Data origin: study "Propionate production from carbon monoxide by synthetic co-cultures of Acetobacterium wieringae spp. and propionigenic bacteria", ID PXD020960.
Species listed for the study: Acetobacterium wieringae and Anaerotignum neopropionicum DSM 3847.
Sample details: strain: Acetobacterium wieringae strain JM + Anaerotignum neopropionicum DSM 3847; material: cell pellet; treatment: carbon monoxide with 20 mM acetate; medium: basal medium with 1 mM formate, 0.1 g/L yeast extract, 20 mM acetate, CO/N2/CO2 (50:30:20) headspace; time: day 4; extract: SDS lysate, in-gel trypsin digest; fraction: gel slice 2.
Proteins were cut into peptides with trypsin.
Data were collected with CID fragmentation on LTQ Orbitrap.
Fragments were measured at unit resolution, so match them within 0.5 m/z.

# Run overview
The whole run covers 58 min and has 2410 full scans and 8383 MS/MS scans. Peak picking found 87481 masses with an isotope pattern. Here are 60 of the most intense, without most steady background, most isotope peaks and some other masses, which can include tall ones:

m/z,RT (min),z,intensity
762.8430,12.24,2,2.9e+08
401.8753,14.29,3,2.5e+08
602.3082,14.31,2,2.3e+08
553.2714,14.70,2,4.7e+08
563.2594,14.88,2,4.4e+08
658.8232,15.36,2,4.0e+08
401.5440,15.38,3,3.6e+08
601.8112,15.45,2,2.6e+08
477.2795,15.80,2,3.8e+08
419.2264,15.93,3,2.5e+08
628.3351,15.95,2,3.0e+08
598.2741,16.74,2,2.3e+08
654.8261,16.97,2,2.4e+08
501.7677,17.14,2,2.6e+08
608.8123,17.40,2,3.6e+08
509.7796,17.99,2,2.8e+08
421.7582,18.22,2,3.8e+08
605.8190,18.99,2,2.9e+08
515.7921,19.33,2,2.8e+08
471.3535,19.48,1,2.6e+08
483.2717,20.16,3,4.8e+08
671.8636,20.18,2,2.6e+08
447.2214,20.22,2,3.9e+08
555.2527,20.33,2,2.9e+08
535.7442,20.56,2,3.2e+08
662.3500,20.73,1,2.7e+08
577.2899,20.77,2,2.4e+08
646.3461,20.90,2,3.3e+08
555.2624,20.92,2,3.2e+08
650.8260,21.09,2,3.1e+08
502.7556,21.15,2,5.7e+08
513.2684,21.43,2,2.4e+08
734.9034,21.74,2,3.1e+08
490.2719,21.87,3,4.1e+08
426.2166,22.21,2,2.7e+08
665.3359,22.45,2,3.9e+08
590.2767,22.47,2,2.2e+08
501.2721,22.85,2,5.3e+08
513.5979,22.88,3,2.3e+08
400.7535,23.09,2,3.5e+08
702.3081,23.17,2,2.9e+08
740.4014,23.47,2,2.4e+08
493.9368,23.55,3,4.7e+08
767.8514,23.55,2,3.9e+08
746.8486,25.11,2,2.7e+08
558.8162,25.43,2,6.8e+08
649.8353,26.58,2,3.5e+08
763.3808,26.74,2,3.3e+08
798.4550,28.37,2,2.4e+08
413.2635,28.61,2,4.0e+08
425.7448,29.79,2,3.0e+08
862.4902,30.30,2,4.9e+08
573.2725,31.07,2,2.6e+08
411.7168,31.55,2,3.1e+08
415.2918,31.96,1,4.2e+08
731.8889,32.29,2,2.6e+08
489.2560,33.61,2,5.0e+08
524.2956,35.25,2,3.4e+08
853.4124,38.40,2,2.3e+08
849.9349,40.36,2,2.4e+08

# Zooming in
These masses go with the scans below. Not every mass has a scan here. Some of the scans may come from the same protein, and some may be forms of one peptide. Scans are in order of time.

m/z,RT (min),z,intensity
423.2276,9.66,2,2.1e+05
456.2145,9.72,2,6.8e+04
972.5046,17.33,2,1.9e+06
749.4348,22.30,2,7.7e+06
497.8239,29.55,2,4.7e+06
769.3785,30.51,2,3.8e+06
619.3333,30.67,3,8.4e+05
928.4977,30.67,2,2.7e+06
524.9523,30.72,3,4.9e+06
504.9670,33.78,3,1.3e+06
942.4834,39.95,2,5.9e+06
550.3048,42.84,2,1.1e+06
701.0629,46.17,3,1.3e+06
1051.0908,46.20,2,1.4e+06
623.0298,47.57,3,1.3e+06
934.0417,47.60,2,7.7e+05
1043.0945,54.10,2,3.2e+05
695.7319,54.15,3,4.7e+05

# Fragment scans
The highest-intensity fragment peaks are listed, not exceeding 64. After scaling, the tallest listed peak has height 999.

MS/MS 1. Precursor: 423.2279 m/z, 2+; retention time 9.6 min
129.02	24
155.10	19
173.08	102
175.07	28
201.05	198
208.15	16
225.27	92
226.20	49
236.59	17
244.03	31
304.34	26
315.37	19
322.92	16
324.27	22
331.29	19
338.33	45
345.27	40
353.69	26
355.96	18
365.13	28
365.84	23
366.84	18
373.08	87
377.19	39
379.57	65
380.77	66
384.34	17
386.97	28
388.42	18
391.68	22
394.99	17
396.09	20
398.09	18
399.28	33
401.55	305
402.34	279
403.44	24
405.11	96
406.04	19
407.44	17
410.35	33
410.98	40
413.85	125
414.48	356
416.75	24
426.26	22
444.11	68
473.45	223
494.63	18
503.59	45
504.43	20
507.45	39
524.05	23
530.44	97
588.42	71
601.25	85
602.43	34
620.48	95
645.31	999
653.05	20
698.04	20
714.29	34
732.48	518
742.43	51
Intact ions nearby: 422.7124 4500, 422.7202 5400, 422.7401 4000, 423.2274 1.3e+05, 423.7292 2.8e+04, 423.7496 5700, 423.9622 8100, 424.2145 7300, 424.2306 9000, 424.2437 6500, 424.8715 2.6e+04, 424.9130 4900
Assignments: 175.07: y(1) +R; 345.27: y(3) +AV; 473.45: y(5) +AG; 588.42: y(6) +D; 645.31: y(7) +G; 732.48: y(8) +S; 201.05: b(2) +IS; 373.08: b(4) +GD; 444.11: b(5) +A; 426.26: b(5)-H2O; 173.08: a(2); 414.48: parent-H2O++
Rank 1: ISGDAGAVR
Conf.: 99%
Alternative assignments: n/a

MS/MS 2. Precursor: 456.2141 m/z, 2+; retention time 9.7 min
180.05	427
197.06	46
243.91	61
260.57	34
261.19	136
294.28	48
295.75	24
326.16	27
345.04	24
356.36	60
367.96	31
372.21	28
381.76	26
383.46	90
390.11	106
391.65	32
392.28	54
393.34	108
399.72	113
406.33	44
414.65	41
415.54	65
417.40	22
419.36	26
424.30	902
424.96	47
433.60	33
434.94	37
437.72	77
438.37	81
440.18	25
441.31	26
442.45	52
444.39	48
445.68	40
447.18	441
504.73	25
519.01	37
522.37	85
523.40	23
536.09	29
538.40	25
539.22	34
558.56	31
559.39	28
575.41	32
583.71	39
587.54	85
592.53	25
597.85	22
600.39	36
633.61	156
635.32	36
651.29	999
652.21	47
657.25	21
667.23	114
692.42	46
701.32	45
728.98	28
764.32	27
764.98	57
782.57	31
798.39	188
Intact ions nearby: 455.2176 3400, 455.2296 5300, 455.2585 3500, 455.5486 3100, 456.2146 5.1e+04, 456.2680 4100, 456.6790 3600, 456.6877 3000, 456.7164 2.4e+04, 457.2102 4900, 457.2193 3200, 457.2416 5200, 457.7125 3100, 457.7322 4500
Assignments: 294.28: y(2) +M(+15.99)K; 393.34: y(3) +V; 522.37: y(4) +E; 651.29: y(5) +E; 798.39: y(6) +M(+15.99); 399.72: y(6)++; 261.19: b(2) +LM(+15.99); 390.11: b(3) +E; 372.21: b(3)-H2O; 600.39: b(5)-H2O; 447.18: parent-H2O++; 523.40: y(4) isotope; 652.21: y(5) isotope
Rank 1: LM(+15.99)EEVM(+15.99)K
Conf.: 99%
Alternative assignments: n/a

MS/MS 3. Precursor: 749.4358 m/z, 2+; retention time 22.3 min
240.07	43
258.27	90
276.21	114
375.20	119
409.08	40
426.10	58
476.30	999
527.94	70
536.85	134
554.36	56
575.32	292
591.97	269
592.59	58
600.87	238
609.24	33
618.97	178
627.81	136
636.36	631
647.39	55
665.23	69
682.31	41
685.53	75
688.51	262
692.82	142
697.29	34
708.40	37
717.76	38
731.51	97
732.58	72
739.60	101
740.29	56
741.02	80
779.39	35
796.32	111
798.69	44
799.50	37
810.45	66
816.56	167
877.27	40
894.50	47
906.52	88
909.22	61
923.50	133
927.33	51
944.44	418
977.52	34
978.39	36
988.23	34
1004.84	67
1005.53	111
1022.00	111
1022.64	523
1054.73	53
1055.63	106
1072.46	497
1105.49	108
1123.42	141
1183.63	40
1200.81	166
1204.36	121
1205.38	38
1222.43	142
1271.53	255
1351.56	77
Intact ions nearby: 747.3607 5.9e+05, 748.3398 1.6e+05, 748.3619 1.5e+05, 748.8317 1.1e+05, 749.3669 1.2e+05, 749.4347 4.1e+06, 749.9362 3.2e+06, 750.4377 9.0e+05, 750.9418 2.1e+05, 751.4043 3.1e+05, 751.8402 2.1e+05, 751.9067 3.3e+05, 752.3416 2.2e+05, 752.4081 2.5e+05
Assignments: 276.21: y(2) +EK; 375.20: y(3) +V; 476.30: y(4) +T; 575.32: y(5) +V; 688.51: y(6) +L; 816.56: y(7) +Q; 944.44: y(8) +Q; 1072.46: y(9) +Q; 536.85: y(9)++; 1200.81: y(10) +Q; 600.87: y(10)++; 1271.53: y(11) +A; 636.36: y(11)++; 692.82: y(12)++ +L; 426.10: b(4); 554.36: b(5) +Q; 682.31: b(6) +Q; 810.45: b(7) +Q; 923.50: b(8) +L; 1022.64: b(9) +V; 1123.42: b(10) +T; 1351.56: b(12) +VE; 258.27: y(2)-H2O; 1055.63: y(9)-NH3; 1183.63: y(10)-NH3; 591.97: y(10)-H2O++; 665.23: b(6)-NH3; 906.52: b(8)-NH3; 1005.53: b(9)-NH3; 1105.49: b(10)-H2O
Rank 1: LLAQQQQLVTVEK
Conf.: 99%
Alternative assignments: n/a

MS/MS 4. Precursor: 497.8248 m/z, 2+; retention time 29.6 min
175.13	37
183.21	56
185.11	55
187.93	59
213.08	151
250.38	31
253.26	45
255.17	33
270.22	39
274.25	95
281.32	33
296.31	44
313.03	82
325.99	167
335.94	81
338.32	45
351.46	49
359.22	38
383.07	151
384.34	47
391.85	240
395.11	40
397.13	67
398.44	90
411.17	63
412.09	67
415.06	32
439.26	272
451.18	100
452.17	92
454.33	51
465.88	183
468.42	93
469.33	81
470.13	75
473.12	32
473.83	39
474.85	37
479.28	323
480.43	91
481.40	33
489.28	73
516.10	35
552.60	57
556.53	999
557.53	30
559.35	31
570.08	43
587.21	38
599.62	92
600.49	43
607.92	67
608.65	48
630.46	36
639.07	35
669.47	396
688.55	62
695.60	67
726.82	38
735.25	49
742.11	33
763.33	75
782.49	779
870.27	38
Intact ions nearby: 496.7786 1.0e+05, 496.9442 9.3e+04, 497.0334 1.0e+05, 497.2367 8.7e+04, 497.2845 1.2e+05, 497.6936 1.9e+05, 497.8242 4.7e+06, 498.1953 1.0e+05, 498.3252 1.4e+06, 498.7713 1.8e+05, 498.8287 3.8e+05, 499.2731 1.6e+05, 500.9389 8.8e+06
Assignments: 175.13: y(1) +R; 556.53: y(6); 669.47: y(7) +I; 782.49: y(8) +L; 391.85: y(8)++; 213.08: b(2) +VI; 325.99: b(3) +L; 439.26: b(4) +I; 763.33: b(8); 185.11: a(2); 557.53: y(6) isotope
Rank 1: VILIGPGIGR
Conf.: 99%
Alternative assignments: n/a

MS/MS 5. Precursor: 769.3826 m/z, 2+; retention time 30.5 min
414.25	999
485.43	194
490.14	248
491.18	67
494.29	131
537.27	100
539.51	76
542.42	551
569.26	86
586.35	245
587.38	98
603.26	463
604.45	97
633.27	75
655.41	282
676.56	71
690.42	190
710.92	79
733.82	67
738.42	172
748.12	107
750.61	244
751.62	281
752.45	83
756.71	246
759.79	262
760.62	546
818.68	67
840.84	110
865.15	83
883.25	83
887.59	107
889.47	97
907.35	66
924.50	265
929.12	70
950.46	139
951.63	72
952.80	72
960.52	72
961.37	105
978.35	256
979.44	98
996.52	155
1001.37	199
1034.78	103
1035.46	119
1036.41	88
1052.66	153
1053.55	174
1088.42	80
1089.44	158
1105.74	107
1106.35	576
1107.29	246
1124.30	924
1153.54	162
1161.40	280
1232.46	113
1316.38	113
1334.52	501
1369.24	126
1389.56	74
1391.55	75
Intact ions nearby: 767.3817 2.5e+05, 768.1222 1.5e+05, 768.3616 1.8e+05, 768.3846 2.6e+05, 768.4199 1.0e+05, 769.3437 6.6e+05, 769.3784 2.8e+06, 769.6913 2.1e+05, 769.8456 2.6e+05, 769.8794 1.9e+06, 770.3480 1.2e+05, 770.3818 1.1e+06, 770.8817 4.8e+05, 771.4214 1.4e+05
Assignments: 414.25: y(4); 485.43: y(5) +A; 542.42: y(6) +G; 655.41: y(7) +L; 887.59: y(9) +MT; 1001.37: y(10) +N; 1161.40: y(11) +C(+57.02); 1232.46: y(12) +A; 690.42: y(13)++ +F; 733.82: y(14)++ +S; 537.27: b(5); 883.25: b(8) +NMT; 996.52: b(9) +L; 1053.55: b(10) +G; 1124.30: b(11) +A; 1334.52: b(13) +PI; 1391.55: b(14) +G; 738.42: y(8)-H2O; 633.27: b(6)-H2O; 978.35: b(9)-H2O; 1035.46: b(10)-H2O; 1106.35: b(11)-H2O; 760.62: parent-H2O++; 979.44: b(9)-H2O isotope; 1107.29: b(11)-H2O isotope
Rank 1: ASFAC(+57.02)NMTLGAPIGK
Conf.: 99%
Alternative assignments: n/a

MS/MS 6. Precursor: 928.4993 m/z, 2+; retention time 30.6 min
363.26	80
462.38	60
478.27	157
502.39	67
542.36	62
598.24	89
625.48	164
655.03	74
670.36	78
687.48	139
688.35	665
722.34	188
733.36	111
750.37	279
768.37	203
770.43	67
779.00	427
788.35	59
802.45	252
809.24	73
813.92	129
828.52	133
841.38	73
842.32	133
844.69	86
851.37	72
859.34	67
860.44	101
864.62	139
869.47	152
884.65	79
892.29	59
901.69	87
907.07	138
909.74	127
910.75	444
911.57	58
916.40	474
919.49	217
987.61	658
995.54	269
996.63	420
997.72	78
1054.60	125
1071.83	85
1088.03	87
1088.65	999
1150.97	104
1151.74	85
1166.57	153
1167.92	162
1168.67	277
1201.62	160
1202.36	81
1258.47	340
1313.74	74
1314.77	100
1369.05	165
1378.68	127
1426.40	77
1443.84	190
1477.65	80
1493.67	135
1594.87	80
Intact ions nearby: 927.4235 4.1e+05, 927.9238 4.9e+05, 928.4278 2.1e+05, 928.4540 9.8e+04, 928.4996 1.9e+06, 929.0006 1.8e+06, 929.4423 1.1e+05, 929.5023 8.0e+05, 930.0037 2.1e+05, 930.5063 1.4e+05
Assignments: 363.26: y(3) +TSR; 478.27: y(4) +D; 688.35: y(6) +PI; 802.45: y(7) +N; 916.40: y(8) +N; 987.61: y(9) +A; 1088.65: y(10) +T; 1201.62: y(11) +I; 1258.47: y(12) +G; 1443.84: y(14) +GQ; 722.34: y(14)++; 779.00: y(15)++ +I; 828.52: y(16)++ +V; 598.24: b(6); 768.37: b(8) +GI; 869.47: b(9) +T; 1054.60: b(11) +AN; 1168.67: b(12) +N; 1378.68: b(14) +PI; 1493.67: b(15) +D; 1594.87: b(16) +T; 670.36: y(6)-H2O; 750.37: b(8)-H2O; 851.37: b(9)-H2O; 919.49: parent-H2O++
Rank 1: SLVIGQGITANNPIDTSR
Conf.: 99%
Alternative assignments: n/a

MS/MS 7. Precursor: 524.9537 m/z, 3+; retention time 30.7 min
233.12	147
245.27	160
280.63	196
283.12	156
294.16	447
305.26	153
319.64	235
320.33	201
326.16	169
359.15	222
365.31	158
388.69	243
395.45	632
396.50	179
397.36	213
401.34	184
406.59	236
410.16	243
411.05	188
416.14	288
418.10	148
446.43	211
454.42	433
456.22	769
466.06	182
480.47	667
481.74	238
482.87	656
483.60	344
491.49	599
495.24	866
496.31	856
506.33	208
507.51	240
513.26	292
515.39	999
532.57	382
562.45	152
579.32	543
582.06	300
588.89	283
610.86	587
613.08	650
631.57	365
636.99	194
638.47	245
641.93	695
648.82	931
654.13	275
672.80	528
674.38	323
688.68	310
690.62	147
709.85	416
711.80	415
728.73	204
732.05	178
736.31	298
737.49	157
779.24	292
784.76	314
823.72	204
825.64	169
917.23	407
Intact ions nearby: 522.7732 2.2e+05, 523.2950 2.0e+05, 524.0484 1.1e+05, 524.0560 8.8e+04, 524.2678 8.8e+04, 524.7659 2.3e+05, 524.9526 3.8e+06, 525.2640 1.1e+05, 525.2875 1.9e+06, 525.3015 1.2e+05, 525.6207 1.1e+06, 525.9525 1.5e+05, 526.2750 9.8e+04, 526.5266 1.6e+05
Assignments: 481.74: y(8)++; 588.89: y(10)++ +IT; 638.47: y(11)++ +V; 736.31: y(13)++ +PV; 491.49: y(13)+++; 397.36: b(4); 532.57: b(10)++ or y(9)++
Rank 1: TPVVITPHFAEFSK
Conf.: 40%
Alternative assignments: n/a

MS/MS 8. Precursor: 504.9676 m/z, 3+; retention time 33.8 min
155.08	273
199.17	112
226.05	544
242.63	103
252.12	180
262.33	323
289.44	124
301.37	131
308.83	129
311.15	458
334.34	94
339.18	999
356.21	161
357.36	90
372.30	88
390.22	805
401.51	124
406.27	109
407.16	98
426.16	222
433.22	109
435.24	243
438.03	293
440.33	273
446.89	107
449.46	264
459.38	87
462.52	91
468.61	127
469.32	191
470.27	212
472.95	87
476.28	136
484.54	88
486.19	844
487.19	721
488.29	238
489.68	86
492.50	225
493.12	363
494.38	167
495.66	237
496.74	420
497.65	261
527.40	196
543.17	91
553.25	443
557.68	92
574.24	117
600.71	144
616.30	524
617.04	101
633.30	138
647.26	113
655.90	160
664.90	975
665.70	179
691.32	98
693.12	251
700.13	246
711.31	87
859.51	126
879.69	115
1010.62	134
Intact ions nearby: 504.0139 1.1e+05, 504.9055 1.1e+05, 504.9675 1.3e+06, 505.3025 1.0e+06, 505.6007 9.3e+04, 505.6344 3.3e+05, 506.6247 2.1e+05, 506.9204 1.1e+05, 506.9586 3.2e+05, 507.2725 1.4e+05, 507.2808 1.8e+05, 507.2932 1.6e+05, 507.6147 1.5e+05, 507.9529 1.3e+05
Assignments: 262.33: y(2) +SR; 390.22: y(3) +Q; 616.30: y(5) +LI; 308.83: y(5)++; 664.90: y(11)++; 527.40: b(5); 711.31: b(7) +PS; 356.21: b(7)++; 449.46: b(8)++ +W; 1010.62: b(9) +L; 372.30: y(3)-H2O
Rank 1: IATKLPSWLIQSR
Conf.: 99%
Alternative assignments: n/a

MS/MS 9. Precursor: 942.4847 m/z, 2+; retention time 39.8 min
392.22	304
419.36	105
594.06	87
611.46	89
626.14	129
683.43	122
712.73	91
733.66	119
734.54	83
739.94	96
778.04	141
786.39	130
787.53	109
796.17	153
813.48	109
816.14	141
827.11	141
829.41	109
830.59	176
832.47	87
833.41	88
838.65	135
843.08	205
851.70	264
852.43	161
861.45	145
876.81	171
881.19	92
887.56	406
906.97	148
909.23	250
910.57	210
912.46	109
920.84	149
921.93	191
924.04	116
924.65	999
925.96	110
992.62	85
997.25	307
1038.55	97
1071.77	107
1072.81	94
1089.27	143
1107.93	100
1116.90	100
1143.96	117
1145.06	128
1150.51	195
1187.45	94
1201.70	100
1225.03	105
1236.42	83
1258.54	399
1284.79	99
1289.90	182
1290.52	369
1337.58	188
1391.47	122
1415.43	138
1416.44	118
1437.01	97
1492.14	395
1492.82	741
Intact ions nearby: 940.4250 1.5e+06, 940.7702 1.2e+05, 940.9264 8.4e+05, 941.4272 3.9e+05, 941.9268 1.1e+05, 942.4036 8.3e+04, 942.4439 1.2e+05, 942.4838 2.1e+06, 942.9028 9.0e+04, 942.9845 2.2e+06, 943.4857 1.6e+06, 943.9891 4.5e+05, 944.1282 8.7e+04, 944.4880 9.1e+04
Assignments: 392.22: y(3) +PYI; 594.06: y(5) +TT; 887.56: y(8) +PPV; 1201.70: y(11) +GPC(+57.02); 1258.54: y(12) +G; 626.14: b(6); 683.43: b(7) +G; 997.25: b(10) +GPC(+57.02); 1290.52: b(13) +PPV; 1391.47: b(14) +T; 1492.82: b(15) +T
Rank 1: QALEALGGPC(+57.02)PPVTTPYI
Conf.: 90%
Alternative assignments: n/a

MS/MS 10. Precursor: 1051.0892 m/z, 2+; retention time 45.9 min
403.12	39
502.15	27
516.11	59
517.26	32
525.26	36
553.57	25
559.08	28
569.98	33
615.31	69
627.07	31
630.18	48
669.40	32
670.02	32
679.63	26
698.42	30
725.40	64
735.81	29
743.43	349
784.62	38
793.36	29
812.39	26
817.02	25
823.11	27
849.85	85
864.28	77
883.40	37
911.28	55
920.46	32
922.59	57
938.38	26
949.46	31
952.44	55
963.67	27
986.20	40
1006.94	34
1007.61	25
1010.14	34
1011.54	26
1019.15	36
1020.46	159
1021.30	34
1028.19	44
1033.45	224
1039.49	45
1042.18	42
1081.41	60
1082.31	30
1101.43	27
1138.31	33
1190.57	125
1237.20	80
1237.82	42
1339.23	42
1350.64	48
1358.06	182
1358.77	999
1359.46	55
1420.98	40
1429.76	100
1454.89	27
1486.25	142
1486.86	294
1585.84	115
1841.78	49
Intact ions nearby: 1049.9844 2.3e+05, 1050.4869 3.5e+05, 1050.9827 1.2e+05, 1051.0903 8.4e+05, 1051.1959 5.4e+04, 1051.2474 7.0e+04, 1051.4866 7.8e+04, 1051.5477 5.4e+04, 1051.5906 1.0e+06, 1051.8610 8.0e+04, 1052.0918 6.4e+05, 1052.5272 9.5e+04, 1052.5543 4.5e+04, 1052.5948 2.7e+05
Assignments: 864.28: y(8); 1020.46: y(10) +GV; 1190.57: y(12) +GI; 1358.77: y(14) +PA; 1429.76: y(15) +A; 1486.86: y(16) +G; 1585.84: y(17) +V; 793.36: y(17)++; 849.85: y(18)++ +I; 403.12: b(4); 516.11: b(5) +I; 615.31: b(6) +V; 743.43: b(8) +GA; 911.28: b(10) +PA; 1081.41: b(12) +GI; 1237.82: b(14) +GV; 1350.64: b(15) +L; 1841.78: b(20); 725.40: b(8)-H2O; 812.39: a(9); 883.40: a(10); 1042.18: parent-H2O++; 1021.30: y(10) isotope; 1082.31: b(12) isotope
Rank 1: AFAIIVGAPAGIGVLM(+15.99)SDAALK
Conf.: 99%
Alternative assignments: n/a

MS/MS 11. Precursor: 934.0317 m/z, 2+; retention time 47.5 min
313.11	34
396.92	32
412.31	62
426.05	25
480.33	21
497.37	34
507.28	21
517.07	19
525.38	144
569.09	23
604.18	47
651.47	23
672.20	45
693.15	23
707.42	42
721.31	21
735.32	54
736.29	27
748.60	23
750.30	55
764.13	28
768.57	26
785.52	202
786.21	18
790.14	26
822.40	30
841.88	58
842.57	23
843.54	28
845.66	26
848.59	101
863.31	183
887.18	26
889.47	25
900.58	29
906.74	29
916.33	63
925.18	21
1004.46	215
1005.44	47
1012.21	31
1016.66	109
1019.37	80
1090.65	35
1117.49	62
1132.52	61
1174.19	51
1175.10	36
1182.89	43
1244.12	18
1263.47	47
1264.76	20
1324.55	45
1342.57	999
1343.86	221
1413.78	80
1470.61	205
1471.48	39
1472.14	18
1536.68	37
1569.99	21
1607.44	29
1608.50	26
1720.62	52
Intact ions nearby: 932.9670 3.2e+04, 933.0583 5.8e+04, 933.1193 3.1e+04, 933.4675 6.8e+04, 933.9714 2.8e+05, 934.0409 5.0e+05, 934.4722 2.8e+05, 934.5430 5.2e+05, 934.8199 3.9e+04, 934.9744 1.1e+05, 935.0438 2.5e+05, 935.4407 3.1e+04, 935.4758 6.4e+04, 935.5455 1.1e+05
Assignments: 517.07: y(5); 735.32: y(7) +MS; 848.59: y(8) +L; 1004.46: y(10) +GV; 1117.49: y(11) +I; 1342.57: y(14) +PAG; 1413.78: y(15) +A; 707.42: y(15)++; 1470.61: y(16) +G; 785.52: y(17)++ +V; 841.88: y(18)++ +I; 525.38: b(6); 693.15: b(8) +PA; 750.30: b(9) +G; 863.31: b(10) +I; 1019.37: b(12) +GV; 1132.52: b(13) +L; 1263.47: b(14) +M; 1536.68: b(17) +SDA; 1720.62: b(19) +AL; 313.11: y(3)-H2O; 1324.55: y(14)-H2O; 507.28: b(6)-H2O; 426.05: a(5); 736.29: y(7) isotope; 1005.44: y(10) isotope; 1471.48: y(16) isotope
Rank 1: AIIVGAPAGIGVLMSDAALK
Conf.: 90%
Alternative assignments: n/a

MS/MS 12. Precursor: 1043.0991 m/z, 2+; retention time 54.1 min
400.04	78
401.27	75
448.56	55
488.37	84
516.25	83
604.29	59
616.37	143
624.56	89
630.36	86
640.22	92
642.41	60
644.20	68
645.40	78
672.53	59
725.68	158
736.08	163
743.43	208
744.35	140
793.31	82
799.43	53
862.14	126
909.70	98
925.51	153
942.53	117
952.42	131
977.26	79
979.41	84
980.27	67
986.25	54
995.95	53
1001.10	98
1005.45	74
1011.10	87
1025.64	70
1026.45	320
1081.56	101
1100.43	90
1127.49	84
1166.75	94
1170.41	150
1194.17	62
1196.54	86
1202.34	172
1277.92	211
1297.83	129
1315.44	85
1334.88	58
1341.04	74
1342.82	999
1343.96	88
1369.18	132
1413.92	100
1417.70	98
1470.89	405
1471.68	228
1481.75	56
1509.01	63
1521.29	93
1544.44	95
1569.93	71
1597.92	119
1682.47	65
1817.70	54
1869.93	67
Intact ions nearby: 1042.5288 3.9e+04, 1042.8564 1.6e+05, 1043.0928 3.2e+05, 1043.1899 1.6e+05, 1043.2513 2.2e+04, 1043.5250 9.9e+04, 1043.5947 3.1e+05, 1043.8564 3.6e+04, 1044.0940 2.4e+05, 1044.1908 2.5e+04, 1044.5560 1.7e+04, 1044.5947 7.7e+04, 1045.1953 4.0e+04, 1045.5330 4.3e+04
Against scan 10, the neutral mass is about 15.98 Da lighter. The peaks in common include scan 10's b(5), b(8) and b(12). Moved by the same mass: scan 10's y(14) to 1342.82, y(15) to 1413.92, y(16) to 1470.89, y(17) to 1569.93.
Assignments: 604.29: y(6); 1342.82: y(14); 1413.92: y(15) +A; 1470.89: y(16) +G; 736.08: y(16)++; 1569.93: y(17) +V; 516.25: b(5); 672.53: b(7) +VG; 743.43: b(8) +A; 1081.56: b(12); 1481.75: b(16); 725.68: b(8)-H2O; 488.37: a(5); 1343.96: y(14) isotope
Rank 1: AFAIIVGAPAGIGVLMSDAALK
Conf.: 90%
Alternative assignments: n/a

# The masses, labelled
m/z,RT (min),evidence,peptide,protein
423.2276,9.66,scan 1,ISGDAGAVR,pduB
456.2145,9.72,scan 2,LM(+15.99)EEVM(+15.99)K,pduB
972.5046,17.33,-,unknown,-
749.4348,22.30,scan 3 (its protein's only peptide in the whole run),LLAQQQQLVTVEK,Diguanylate cyclase (A0A5D0WWF1) (rests on one peptide)
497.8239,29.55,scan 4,VILIGPGIGR,nnrE
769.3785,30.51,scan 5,ASFAC(+57.02)NMTLGAPIGK,pduB
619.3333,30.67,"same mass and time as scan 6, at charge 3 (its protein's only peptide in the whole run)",SLVIGQGITANNPIDTSR,Beta-lactamase family protein (A0A5D0WJ77) (rests on one peptide)
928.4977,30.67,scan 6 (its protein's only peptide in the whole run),SLVIGQGITANNPIDTSR,Beta-lactamase family protein (A0A5D0WJ77) (rests on one peptide)
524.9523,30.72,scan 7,TPVVITPHFAEFSK (only a guess),"nnrE, if the peptide is right"
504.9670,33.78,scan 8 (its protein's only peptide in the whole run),IATKLPSWLIQSR,General stress protein 69 (A0A1F2PHP8) (rests on one peptide)
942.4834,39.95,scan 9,QALEALGGPC(+57.02)PPVTTPYI,pduB
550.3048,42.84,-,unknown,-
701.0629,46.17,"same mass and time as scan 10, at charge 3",AFAIIVGAPAGIGVLM(+15.99)SDAALK,pduB
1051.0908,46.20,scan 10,AFAIIVGAPAGIGVLM(+15.99)SDAALK,pduB
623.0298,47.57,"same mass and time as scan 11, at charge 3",AIIVGAPAGIGVLMSDAALK,pduB
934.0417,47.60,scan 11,AIIVGAPAGIGVLMSDAALK,pduB
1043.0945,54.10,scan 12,AFAIIVGAPAGIGVLMSDAALK,pduB
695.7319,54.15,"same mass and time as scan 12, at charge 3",AFAIIVGAPAGIGVLMSDAALK,pduB

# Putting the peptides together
- Scans 1, 2, 5, 9, 10, 11 and 12: 6 peptides of Propanediol utilization microcompartment protein PduB (pduB, A0A1F2PF52). These scans cover residues 9-15, 161-197, 224-232 and 244-261 of its 261 residues.